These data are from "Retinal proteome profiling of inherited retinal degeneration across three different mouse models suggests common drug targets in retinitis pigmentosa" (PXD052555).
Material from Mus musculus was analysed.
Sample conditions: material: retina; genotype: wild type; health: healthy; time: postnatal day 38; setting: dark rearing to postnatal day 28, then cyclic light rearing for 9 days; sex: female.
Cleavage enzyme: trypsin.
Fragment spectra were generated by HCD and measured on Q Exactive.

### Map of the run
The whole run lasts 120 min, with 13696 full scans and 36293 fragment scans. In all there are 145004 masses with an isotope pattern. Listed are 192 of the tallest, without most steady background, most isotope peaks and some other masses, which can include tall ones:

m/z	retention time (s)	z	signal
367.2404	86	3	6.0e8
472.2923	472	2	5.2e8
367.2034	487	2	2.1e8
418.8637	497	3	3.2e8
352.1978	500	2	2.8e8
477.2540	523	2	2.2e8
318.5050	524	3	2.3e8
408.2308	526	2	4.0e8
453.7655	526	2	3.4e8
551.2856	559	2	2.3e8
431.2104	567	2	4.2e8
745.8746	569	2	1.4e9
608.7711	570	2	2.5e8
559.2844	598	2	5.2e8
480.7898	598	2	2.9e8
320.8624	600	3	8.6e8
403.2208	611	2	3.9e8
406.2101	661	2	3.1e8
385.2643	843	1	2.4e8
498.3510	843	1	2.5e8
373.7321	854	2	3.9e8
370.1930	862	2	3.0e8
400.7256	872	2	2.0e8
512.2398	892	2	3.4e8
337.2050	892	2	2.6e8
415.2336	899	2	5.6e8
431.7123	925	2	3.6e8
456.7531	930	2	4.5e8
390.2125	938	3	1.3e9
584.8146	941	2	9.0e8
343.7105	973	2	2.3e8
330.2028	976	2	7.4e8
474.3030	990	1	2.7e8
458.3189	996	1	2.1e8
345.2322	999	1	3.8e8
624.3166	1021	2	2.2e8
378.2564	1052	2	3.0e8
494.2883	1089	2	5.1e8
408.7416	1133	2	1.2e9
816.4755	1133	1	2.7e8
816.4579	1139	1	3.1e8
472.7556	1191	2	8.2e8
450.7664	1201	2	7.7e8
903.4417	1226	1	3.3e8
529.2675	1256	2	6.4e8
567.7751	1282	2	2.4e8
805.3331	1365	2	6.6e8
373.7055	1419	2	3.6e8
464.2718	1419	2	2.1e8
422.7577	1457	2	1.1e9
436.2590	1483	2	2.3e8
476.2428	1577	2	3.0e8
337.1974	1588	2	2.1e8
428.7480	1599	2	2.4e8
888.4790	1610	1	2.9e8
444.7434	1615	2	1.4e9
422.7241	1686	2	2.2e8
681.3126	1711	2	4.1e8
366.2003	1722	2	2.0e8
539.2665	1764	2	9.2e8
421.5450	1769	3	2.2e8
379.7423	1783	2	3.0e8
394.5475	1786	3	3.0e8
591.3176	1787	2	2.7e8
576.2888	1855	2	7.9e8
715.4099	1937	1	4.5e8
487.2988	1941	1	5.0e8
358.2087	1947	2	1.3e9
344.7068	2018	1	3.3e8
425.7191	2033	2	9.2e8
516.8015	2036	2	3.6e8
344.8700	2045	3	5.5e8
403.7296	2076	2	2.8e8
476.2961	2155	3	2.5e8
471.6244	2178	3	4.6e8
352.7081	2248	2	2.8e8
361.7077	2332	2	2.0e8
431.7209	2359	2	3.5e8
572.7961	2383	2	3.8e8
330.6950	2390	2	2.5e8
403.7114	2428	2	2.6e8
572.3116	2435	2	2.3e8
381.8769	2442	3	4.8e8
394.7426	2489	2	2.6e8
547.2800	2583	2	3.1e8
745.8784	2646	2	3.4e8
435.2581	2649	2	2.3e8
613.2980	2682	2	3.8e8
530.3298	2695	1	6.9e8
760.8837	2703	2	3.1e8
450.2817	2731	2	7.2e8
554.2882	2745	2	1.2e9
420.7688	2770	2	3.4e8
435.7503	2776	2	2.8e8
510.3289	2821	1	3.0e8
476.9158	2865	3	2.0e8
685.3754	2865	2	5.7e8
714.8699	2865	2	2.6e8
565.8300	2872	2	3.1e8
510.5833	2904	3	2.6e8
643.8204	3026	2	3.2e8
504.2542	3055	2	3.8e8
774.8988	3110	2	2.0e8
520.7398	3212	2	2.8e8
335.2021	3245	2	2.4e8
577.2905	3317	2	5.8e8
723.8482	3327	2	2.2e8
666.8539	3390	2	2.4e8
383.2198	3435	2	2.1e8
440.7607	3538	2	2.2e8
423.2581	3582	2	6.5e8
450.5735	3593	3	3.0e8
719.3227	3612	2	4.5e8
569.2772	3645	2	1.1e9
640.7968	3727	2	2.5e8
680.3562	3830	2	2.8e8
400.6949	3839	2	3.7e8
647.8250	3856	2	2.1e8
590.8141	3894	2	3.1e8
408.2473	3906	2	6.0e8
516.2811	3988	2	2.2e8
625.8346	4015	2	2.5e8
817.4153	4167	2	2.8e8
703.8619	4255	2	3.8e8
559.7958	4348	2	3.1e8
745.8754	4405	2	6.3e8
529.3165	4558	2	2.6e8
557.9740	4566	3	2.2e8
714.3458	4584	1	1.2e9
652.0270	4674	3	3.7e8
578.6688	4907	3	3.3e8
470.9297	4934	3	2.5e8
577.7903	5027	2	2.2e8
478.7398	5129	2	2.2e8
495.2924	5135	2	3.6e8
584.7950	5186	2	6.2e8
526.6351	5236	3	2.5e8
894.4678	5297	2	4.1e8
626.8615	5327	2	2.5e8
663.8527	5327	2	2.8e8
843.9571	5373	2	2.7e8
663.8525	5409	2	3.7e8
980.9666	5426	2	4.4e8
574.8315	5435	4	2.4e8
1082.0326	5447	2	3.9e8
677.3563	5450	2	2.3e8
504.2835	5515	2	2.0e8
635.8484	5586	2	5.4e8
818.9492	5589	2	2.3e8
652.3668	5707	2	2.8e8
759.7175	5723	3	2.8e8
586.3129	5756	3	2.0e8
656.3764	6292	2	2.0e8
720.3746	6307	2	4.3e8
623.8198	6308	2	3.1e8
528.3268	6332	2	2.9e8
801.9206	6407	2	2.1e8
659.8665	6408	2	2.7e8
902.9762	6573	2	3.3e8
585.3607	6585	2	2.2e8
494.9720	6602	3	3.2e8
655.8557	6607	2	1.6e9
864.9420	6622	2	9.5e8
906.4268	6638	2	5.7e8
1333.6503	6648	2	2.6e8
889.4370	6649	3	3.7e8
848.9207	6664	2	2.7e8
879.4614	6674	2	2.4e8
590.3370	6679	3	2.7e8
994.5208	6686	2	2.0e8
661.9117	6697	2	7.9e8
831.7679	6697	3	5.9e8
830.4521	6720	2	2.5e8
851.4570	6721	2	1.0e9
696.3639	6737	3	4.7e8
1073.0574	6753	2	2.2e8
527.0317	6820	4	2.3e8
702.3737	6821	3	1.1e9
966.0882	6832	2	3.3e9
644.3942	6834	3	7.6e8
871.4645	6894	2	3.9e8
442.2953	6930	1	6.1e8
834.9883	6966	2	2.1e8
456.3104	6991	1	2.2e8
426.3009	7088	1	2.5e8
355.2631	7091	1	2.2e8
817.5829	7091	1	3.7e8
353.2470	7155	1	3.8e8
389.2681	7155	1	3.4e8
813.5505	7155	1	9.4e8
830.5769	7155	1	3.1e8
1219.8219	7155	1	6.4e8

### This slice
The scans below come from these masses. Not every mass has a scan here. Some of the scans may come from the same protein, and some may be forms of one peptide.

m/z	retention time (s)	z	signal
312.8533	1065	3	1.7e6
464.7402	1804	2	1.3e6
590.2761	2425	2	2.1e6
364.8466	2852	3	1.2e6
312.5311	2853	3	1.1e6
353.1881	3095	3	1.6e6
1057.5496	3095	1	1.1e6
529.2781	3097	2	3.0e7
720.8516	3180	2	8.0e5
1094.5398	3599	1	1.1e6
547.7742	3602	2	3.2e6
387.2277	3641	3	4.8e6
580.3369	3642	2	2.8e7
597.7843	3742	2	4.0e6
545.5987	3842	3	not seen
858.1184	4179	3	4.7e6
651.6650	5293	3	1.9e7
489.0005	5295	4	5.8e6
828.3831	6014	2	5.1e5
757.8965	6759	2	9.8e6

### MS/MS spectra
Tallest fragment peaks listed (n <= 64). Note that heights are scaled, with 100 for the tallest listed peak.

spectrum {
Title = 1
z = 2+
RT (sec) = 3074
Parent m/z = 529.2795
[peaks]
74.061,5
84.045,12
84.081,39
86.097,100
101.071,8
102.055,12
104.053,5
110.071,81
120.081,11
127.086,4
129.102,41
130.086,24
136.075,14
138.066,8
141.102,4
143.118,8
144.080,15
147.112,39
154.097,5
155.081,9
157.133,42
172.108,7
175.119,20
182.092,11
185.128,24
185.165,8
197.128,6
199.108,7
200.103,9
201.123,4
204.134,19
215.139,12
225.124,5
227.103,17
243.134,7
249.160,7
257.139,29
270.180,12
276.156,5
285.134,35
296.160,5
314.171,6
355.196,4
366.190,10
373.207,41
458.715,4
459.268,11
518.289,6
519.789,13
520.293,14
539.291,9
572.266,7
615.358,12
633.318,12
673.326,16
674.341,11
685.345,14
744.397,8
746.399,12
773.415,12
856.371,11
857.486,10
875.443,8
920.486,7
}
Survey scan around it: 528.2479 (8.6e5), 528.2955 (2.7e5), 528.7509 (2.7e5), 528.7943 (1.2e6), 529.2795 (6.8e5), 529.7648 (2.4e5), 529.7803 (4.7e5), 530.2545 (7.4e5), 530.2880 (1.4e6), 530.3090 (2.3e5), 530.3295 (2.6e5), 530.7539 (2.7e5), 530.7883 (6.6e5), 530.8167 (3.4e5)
Peak assignments:
  147.11 y1 +K
  276.16 y2 +E
  373.21 y3 +P
  674.34 y6 +GML
  773.42 y7 +V
  920.49 y8 +F
  285.13 b2 +HF
  572.27 b5 +VGM
  685.35 b6 +L
  129.10 y1-H2O
  130.09 y1-NH3
  355.20 y3-H2O
  366.19 b3-H2O
  257.14 a2
  199.11 internal PE-CO
  227.10 internal PE
  84.05 imm(E-H2O)
  84.08 imm(K-NH3)
  86.10 imm(L/I)
  102.06 imm(E)
  104.05 imm(M)
  110.07 imm(H)
  120.08 imm(F)
Match: HFVGMLPEK
Certainty: 0.99
Protein: Destrin (Dstn, Q9R0P5)
Looks chimeric with: QAIEGVGNLR, charge 2, m/z 528.80; its peaks: y1 175.12, b2 200.10, y4 459.27, y6 615.36, y7 744.40, y8 857.49

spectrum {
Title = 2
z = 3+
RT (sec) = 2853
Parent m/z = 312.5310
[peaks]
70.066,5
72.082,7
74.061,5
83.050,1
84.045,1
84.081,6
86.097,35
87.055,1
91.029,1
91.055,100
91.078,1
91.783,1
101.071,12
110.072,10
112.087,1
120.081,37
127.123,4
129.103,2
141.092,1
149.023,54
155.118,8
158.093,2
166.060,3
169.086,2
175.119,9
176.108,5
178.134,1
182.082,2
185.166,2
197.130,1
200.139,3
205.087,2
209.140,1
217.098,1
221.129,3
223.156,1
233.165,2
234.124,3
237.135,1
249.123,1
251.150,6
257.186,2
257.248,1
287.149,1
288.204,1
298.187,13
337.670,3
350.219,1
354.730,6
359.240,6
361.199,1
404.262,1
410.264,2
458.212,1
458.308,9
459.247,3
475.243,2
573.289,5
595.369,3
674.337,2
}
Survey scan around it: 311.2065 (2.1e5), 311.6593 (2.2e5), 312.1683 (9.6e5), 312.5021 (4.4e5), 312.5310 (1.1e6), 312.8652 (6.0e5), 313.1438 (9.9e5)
Peak assignments: none
Match: unknown

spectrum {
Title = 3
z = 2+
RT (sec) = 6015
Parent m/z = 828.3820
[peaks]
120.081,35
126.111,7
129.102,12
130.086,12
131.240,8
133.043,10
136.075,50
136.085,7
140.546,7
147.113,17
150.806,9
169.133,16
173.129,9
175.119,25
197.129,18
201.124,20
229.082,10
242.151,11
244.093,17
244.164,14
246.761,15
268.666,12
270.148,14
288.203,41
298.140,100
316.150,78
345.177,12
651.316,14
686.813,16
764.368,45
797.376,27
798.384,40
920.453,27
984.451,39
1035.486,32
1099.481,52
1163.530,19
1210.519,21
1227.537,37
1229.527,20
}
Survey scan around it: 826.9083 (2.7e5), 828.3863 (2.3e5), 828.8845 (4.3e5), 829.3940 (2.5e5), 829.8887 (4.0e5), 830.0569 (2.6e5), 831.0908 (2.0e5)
Peak assignments:
  175.12 y1 +R
  288.20 y2 +L
  651.32 y5 +TM[+15.9949]D
  798.38 y6 +F
  984.45 y8 +GE
  1099.48 y9 +D
  1227.54 y10 +Q
  316.15 b3 +DSL
  920.45 y8-CH4SO
  1163.53 y10-CH4SO
  1210.52 y10-NH3
  298.14 b3-H2O
  173.13 internal SL-CO
  201.12 internal SL
  242.15 internal LQ
  244.09 internal QD
  120.08 imm(F)
Match: DSLLQDGEFTM[+15.9949]DLR
Certainty: 0.99
Protein: Profilin-1 (Pfn1, P62962)

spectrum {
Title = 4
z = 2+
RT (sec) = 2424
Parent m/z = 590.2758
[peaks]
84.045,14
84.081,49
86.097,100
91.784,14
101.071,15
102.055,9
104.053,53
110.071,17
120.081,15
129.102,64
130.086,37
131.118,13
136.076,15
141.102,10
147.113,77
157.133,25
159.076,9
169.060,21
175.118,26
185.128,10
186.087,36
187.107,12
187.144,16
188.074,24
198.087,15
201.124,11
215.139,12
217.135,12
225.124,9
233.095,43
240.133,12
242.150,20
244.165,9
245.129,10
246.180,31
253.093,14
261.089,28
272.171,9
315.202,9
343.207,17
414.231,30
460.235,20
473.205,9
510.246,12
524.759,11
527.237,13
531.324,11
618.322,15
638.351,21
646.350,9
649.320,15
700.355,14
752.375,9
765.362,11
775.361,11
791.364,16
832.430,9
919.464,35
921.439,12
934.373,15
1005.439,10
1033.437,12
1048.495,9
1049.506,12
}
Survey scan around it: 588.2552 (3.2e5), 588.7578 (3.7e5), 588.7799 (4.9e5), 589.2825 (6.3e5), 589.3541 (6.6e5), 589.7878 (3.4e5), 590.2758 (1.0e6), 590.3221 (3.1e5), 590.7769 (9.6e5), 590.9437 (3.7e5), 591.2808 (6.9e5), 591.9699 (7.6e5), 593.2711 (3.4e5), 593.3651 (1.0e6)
Peak assignments:
  147.11 y1 +K
  246.18 y2 +V
  531.32 y4 +RE
  646.35 y5 +D
  832.43 y6 +W
  919.46 y7 +S
  460.24 y7++
  1048.50 y8 +E
  524.76 y8++
  261.09 b2 +ME
  934.37 b7
  1033.44 b8 +V
  129.10 y1-H2O
  130.09 y1-NH3
  233.10 a2
  1005.44 a8
  84.05 imm(E-H2O)
  84.08 imm(K-NH3)
  102.06 imm(E)
  104.05 imm(M)
Match: MESWDREVK
Certainty: 0.99
Protein: NADH dehydrogenase [ubiquinone] 1 beta subcomplex subunit 9 (Ndufb9, Q9CQJ8)

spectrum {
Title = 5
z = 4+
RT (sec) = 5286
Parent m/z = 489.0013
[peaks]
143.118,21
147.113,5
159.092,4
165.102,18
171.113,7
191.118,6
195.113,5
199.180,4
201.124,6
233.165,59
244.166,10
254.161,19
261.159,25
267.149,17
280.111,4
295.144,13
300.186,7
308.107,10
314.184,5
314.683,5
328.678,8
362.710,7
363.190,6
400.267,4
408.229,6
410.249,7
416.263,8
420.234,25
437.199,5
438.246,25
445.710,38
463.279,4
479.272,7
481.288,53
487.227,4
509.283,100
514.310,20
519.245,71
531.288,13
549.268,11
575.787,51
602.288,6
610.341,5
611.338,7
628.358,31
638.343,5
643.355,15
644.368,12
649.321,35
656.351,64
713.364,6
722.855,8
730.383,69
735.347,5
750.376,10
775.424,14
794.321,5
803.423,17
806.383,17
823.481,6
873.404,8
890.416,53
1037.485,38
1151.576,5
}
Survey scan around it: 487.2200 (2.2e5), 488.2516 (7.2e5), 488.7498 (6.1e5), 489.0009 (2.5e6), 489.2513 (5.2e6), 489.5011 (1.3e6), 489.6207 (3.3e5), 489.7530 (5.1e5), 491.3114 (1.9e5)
Peak assignments:
  147.11 y1 +K
  244.17 y2 +P
  400.27 y3 +R
  514.31 y4 +N
  643.36 y5 +E
  730.38 y6 +S
  890.42 y7 +C[+57.0215]
  445.71 y7++
  1037.49 y8 +F
  519.25 y8++
  575.79 y9++ +L
  649.32 y10++ +F
  722.86 y11++ +F
  254.16 b2 +RP
  438.25 b4 +PS
  509.28 b5 +A
  656.35 b6 +F
  328.68 b6++
  803.42 b7 +F
  713.36 y6-NH3
  437.20 y7-NH3++
  420.23 b4-H2O
  638.34 b6-H2O
  410.25 a4
  481.29 a5
  628.36 a6
  775.42 a7
  195.11 internal PP
  233.17 internal FL-CO
  261.16 internal FL
  267.15 internal FF-CO
  280.11 internal FC[+57.0215]-CO
  295.14 internal FF
  308.11 internal FC[+57.0215]
  408.23 internal FFL
  487.23 internal SENR
Match: RPPSAFFLFC[+57.0215]SENRPK
Certainty: 0.99
Protein: High mobility group protein B2 (Hmgb2, P30681)

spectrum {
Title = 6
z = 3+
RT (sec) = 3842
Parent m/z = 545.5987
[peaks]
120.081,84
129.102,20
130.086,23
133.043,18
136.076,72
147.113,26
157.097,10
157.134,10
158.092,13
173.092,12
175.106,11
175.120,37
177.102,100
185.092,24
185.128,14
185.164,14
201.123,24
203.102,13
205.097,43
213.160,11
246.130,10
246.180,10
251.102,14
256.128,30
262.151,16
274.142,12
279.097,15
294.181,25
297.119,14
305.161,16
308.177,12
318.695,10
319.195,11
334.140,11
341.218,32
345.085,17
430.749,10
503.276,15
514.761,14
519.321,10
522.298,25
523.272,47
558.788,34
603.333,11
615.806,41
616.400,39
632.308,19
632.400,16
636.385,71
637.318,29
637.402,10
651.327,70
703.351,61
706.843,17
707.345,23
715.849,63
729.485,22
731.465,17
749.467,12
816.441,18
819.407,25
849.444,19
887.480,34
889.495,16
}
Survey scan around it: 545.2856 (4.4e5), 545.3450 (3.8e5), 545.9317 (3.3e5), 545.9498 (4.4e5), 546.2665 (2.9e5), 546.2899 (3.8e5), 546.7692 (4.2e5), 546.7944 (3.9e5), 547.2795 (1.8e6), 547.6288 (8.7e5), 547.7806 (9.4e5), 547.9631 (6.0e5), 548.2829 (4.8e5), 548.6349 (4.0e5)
Peak assignments:
  175.12 y1 +R
  308.18 y4++ +RHF
  523.27 y8++
  558.79 y9++ +A
  615.81 y10++ +N
  651.33 y11++ +A
  715.85 y12++ +E
  205.10 b2 +GF
  334.14 b3 +E
  158.09 y1-NH3
  305.16 y2-NH3
  514.76 y8-NH3++
  706.84 y12-H2O++
  177.10 a2
  120.08 imm(F)
  707.35 y12-H2O++ M+1
Match: GFEANAPAFDRHFR
Certainty: 0.99
Protein: Synaptojanin-1 (Synj1, Q8CHC4)

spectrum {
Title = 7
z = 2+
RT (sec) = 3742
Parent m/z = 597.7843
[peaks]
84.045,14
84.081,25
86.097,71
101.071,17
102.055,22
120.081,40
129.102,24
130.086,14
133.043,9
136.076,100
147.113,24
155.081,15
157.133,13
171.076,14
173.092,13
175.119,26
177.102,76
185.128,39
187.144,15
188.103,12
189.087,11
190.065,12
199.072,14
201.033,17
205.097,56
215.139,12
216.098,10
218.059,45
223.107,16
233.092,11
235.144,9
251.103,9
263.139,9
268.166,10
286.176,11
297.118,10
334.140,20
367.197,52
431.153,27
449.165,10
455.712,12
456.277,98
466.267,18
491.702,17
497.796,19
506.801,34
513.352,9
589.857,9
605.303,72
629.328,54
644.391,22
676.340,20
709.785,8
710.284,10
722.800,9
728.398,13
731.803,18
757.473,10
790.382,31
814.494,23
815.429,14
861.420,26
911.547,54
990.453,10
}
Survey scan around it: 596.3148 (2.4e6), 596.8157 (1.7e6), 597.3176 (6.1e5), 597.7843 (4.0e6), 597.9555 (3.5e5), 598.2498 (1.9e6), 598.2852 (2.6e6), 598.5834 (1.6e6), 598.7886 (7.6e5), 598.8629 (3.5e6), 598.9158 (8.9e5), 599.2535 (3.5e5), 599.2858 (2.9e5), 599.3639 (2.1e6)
Relative to scan 6, this peptide measures about 440.22 Da lighter. Recurring here: that scan's b2, b3 and y1.
Peak assignments:
  175.12 y1 +R
  605.30 y5
  676.34 y6 +A
  790.38 y7 +N
  861.42 y8 +A
  990.45 y9 +E
  205.10 b2 +GF
  334.14 b3 +E
  177.10 a2
  84.05 imm(E-H2O)
  102.06 imm(E)
  120.08 imm(F)
Match: GFEANAPAFDR
Certainty: 0.90
Protein: Synaptojanin-1 (Synj1, Q8CHC4)

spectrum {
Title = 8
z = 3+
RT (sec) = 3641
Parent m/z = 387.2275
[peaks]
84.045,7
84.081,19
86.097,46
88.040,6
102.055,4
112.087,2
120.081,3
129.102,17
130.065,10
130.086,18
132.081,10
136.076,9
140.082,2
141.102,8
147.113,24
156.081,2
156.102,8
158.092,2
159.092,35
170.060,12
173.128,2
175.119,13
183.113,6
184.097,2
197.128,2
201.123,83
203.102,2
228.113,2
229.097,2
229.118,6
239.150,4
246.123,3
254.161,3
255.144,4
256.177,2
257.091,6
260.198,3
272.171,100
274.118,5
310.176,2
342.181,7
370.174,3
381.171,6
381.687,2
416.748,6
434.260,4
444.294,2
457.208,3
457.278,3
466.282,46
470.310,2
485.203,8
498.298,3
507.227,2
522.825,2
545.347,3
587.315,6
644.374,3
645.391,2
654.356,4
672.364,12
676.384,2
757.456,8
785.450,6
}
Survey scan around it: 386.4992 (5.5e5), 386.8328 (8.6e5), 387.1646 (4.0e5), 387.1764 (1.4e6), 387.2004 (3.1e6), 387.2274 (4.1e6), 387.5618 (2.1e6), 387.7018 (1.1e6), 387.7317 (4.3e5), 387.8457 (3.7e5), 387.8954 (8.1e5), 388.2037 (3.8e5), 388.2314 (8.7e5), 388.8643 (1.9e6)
Peak assignments:
  147.11 y1 +K
  260.20 y2 +I
  434.26 y4 +SS
  676.38 y6 +LE
  416.75 y7++ +R
  466.28 y8++ +V
  522.83 y9++ +I
  229.12 b2 +DI
  129.10 y1-H2O
  130.09 y1-NH3
  457.28 y8-H2O++
  310.18 b3-H2O
  88.04 a1
  201.12 a2
  84.05 imm(E-H2O)
  84.08 imm(K-NH3)
  86.10 imm(L/I)
  102.06 imm(E)
  112.09 imm(R-NH3)
Match: DIVRLESSIK
Certainty: 0.99
Protein: Syntaxin-3 (Stx3, Q64704)

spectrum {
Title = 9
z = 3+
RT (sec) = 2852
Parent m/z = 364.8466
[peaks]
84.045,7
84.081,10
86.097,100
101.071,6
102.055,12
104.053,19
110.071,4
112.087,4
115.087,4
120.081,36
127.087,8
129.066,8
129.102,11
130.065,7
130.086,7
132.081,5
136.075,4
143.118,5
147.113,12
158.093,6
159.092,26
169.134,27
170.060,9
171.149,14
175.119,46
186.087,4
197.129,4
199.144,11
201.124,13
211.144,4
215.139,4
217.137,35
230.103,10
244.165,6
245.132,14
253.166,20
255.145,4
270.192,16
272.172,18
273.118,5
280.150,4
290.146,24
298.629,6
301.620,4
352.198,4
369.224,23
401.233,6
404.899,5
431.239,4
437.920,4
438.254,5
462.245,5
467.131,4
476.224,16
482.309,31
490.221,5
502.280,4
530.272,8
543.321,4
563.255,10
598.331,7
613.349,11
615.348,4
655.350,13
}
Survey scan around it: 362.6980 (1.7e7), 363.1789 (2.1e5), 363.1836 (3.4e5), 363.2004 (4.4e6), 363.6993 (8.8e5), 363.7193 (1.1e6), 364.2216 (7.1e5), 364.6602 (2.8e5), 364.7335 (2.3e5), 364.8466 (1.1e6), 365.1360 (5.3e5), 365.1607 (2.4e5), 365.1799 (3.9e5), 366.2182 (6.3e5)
Peak assignments:
  175.12 y1 +R
  290.15 y2 +D
  476.22 y3 +W
  563.26 y4 +S
  490.22 y7++ +RME
  270.19 b2 +LR
  401.23 b3 +M
  530.27 b4 +E
  158.09 y1-NH3
  273.12 y2-NH3
  230.10 y3-NH3++
  253.17 b2-NH3
  127.09 b2-NH3++
  502.28 a4
  84.05 imm(E-H2O)
  86.10 imm(L/I)
  102.06 imm(E)
  104.05 imm(M)
  112.09 imm(R-NH3)
  159.09 imm(W)
Match: LRMESWDR
Certainty: 0.99
Protein: NADH dehydrogenase [ubiquinone] 1 beta subcomplex subunit 9 (Ndufb9, Q9CQJ8)

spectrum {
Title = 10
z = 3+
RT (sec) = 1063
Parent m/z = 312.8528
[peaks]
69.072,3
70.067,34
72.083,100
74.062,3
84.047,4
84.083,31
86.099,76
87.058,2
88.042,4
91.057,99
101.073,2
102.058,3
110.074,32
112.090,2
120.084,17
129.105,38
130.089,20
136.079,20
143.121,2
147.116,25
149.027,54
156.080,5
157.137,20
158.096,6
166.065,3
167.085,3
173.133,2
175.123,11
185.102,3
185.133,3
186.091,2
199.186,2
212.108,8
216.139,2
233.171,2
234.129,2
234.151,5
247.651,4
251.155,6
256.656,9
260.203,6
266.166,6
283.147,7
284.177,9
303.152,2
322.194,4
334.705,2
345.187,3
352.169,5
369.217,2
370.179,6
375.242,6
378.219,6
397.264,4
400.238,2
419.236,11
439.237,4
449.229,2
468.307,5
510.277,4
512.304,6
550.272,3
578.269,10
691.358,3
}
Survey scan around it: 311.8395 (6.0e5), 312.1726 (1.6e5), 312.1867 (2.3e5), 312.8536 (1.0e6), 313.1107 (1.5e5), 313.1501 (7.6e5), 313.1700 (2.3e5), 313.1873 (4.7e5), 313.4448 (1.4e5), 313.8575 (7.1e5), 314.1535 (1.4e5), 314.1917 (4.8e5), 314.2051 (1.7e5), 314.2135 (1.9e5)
Peak assignments: none
Match: not identified

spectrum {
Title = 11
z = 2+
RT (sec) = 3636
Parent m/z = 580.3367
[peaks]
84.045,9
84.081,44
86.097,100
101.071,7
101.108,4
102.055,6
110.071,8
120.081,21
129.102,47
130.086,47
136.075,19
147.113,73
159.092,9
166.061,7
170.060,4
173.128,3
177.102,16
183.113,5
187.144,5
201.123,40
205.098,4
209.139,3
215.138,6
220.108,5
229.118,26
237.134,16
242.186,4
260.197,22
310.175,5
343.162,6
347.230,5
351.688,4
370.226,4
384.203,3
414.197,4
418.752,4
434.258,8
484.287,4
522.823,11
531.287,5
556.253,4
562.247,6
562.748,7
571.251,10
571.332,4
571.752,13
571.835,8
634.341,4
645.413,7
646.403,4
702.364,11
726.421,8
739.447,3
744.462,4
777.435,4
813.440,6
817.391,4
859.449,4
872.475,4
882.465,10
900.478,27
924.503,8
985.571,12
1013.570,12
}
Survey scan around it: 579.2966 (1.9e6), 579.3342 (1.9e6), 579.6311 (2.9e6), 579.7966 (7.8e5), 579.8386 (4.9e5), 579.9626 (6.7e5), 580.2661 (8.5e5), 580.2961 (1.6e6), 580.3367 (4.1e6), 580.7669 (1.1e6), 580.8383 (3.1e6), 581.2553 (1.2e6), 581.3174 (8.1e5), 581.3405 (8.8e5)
Same neutral mass as scan 8, in a different charge state and at about the same time. Recurring here: scan 8's b2, y1, y2, y4 and y9++.
Peak assignments:
  147.11 y1 +K
  260.20 y2 +I
  347.23 y3 +S
  434.26 y4 +S
  522.82 y9++
  229.12 b2 +DI
  484.29 b4 +VR
  813.44 b7 +LES
  900.48 b8 +S
  1013.57 b9 +I
  129.10 y1-H2O
  130.09 y1-NH3
  242.19 y2-H2O
  310.18 b3-H2O
  882.47 b8-H2O
  201.12 a2
  985.57 a9
  571.33 precursor-H2O++
  84.05 imm(E-H2O)
  84.08 imm(K-NH3)
  86.10 imm(L/I)
  101.11 imm(K)
  102.06 imm(E)
Match: DIVRLESSIK
Certainty: 0.99
Protein: Syntaxin-3 (Stx3, Q64704)

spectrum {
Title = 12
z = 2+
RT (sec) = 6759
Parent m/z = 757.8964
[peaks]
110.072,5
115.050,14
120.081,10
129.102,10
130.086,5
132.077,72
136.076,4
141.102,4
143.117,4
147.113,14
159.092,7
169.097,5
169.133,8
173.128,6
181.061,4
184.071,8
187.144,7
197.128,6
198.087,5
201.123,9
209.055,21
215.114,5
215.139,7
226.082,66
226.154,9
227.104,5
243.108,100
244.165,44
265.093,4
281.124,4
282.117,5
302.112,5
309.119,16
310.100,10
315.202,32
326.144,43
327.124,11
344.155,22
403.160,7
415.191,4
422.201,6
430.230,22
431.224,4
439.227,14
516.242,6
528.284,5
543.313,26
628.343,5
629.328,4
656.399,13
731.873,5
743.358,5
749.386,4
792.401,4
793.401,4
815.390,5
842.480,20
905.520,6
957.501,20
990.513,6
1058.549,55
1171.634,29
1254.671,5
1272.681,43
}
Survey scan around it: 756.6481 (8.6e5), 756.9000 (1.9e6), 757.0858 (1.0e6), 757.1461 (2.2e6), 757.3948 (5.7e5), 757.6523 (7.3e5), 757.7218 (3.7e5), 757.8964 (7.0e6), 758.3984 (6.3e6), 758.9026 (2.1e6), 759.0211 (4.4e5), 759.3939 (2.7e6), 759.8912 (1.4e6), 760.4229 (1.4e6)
Peak assignments:
  147.11 y1 +K
  244.17 y2 +P
  315.20 y3 +A
  430.23 y4 +D
  543.31 y5 +L
  656.40 y6 +L
  842.48 y7 +W
  957.50 y8 +D
  1058.55 y9 +T
  1171.63 y10 +L
  1272.68 y11 +T
  243.11 b2 +NQ
  344.16 b3 +T
  129.10 y1-H2O
  130.09 y1-NH3
  226.15 y2-H2O
  1254.67 y11-H2O
  226.08 b2-NH3
  326.14 b3-H2O
  439.23 b4-H2O
  215.11 a2
  749.39 precursor-NH3++
  141.10 internal AP-CO
  169.10 internal AP
  187.14 internal TL-CO
  197.13 internal TL-H2O
  215.14 internal TL
  302.11 internal DW
  403.16 internal TDW
  516.24 internal LTDW
  528.28 internal DWLL
  159.09 imm(W)
Match: NQTLTDWLLDAPK
Certainty: 0.99
Protein: Synaptojanin-1 (Synj1, Q8CHC4)

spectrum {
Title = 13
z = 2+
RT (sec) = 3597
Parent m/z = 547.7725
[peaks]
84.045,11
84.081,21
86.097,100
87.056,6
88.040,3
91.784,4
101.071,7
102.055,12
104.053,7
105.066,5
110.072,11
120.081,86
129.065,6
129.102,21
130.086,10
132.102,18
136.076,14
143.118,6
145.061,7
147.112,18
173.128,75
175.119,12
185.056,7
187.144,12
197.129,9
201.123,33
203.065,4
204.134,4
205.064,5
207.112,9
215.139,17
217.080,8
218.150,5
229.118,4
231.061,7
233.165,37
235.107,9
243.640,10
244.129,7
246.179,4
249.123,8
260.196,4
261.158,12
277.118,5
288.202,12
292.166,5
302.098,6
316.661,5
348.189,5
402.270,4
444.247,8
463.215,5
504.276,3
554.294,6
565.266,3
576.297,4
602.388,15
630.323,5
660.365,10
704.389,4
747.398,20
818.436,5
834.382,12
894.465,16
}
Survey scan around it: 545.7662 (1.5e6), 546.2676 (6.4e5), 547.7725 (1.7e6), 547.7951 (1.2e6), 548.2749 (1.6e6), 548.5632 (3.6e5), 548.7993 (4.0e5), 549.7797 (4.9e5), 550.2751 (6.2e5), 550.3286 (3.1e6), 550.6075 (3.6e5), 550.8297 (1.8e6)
Peak assignments:
  147.11 y1 +K
  348.19 y3 +SN
  463.22 y4 +D
  576.30 y5 +L
  261.16 b2 +LF
  834.38 b7
  129.10 y1-H2O
  130.09 y1-NH3
  244.13 y2-NH3
  233.17 a2
  84.05 imm(E-H2O)
  84.08 imm(K-NH3)
  86.10 imm(L/I)
  87.06 imm(N)
  88.04 imm(D)
  102.06 imm(E)
  120.08 imm(F)
Match: LFEELDSNK
Certainty: 0.99
Protein: Mitochondrial adenyl nucleotide antiporter SLC25A23 (Slc25a23, Q6GQS1)

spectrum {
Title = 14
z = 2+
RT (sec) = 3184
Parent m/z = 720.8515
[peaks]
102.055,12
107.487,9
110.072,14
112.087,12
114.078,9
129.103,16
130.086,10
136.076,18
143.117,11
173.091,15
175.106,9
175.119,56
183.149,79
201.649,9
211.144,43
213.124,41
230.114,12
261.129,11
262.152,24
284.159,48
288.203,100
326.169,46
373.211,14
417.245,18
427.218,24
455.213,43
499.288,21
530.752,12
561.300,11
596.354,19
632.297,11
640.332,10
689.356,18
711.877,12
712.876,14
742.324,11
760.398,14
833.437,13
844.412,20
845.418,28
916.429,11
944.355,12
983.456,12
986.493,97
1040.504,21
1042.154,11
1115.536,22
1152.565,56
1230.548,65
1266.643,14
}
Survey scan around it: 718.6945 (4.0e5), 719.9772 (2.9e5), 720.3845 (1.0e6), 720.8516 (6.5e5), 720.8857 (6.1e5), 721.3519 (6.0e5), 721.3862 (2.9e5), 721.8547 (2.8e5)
Peak assignments:
  175.12 y1 +R
  262.15 y2 +S
  561.30 y5 +GLE
  689.36 y6 +Q
  760.40 y7 +A
  986.49 y9 +PE
  1115.54 y10 +E
  1230.55 y11 +D
  211.14 b2 +PL
  326.17 b3 +D
  455.21 b4 +E
  183.15 a2
  427.22 a4
  102.06 imm(E)
  112.09 imm(R-NH3)
Match: PLDEPEAQGLESR
Certainty: 0.99
Protein: Death-inducer obliterator 1 (Dido1, Q8C9B9)

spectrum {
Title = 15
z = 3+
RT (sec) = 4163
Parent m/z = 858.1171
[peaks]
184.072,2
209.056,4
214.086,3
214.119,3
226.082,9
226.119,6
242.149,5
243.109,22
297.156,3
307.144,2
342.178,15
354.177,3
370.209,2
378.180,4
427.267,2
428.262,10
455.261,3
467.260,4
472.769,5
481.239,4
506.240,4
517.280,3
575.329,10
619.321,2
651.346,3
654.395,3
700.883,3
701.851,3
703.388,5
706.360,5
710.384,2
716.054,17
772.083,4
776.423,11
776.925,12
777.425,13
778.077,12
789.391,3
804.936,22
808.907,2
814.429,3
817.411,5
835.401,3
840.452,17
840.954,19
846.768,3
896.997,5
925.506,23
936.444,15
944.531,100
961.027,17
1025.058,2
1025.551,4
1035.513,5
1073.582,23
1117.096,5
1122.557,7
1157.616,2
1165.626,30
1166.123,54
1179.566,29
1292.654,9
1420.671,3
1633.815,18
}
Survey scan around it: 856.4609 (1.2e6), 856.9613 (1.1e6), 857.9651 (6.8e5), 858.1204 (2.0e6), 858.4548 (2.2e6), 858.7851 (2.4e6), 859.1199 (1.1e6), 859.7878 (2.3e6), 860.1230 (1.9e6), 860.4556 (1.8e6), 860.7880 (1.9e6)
Peak assignments:
  654.40 y6
  776.42 y16++
  804.94 y17++ +G
  840.45 y18++ +A
  897.00 y19++ +L
  925.51 y20++ +G
  961.03 y21++ +A
  1025.06 y22++ +Q
  1073.58 y23++ +P
  1117.10 y24++ +S
  1165.63 y25++ +P
  243.11 b2 +NQ
  226.08 b2-NH3
  506.24 b5-H2O
  226.12 internal AGP
  242.15 internal AGL
  297.16 internal PQA
  354.18 internal PQAG
  370.21 internal QAGL
  467.26 internal PQAGL
  481.24 internal PSPQA
  776.93 y16++ M+1
  777.43 y16++ M+2
  840.95 y18++ M+1
  1025.55 y22++ M+1
  1166.12 y25++ M+1
Match: NQPSPQAGLAGPGPAGYGAARPTIPAR
Certainty: 0.90
Protein: Synaptojanin-1 (Synj1, Q8CHC4)

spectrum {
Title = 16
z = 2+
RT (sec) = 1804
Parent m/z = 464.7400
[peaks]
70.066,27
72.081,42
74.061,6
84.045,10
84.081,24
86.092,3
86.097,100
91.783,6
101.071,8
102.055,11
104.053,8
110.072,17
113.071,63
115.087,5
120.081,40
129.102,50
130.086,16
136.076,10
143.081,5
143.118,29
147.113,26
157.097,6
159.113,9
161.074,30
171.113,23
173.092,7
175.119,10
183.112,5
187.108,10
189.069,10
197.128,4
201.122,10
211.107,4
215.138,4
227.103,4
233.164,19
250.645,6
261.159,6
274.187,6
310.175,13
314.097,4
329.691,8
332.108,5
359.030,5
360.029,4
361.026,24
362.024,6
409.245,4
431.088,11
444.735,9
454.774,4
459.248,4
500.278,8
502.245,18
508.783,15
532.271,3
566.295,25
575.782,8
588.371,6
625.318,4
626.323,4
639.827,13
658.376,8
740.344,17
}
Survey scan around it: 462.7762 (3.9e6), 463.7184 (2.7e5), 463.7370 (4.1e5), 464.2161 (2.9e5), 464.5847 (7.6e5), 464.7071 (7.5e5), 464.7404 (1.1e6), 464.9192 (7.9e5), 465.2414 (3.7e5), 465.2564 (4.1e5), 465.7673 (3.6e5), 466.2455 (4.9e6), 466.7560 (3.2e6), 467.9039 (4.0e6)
Peak assignments: none
Match: unknown

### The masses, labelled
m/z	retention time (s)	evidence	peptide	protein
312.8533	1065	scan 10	unlabelled	-
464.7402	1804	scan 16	unlabelled	-
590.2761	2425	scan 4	MESWDREVK	Ndufb9
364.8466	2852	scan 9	LRMESWDR	Ndufb9
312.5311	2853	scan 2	unlabelled	-
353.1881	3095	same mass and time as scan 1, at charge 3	HFVGMLPEK	Dstn
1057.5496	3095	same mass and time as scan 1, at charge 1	HFVGMLPEK	Dstn
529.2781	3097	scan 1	HFVGMLPEK	Dstn
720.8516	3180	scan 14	PLDEPEAQGLESR	Dido1
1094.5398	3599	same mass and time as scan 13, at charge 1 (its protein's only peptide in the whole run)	LFEELDSNK	Slc25a23 (rests on one peptide)
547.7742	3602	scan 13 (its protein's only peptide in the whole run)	LFEELDSNK	Slc25a23 (rests on one peptide)
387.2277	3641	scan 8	DIVRLESSIK	Stx3
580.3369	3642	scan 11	DIVRLESSIK	Stx3
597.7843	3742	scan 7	GFEANAPAFDR	Synj1
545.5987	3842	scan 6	GFEANAPAFDRHFR	Synj1
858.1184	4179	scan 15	NQPSPQAGLAGPGPAGYGAARPTIPAR	Synj1
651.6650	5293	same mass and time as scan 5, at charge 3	RPPSAFFLFC[+57.0215]SENRPK	Hmgb2
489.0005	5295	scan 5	RPPSAFFLFC[+57.0215]SENRPK	Hmgb2
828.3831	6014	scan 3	DSLLQDGEFTM[+15.9949]DLR	Pfn1
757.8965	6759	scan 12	NQTLTDWLLDAPK	Synj1

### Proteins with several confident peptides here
- Scans 4 and 9: 2 peptides of NADH dehydrogenase [ubiquinone] 1 beta subcomplex subunit 9 (Ndufb9, Q9CQJ8). These scans cover residues 128-138 of its 179 residues.
- Scans 6, 7, 12 and 15: 4 peptides of Synaptojanin-1 (Synj1, Q8CHC4). These scans cover residues 274-287, 555-567 and 1172-1198 of its 1574 residues.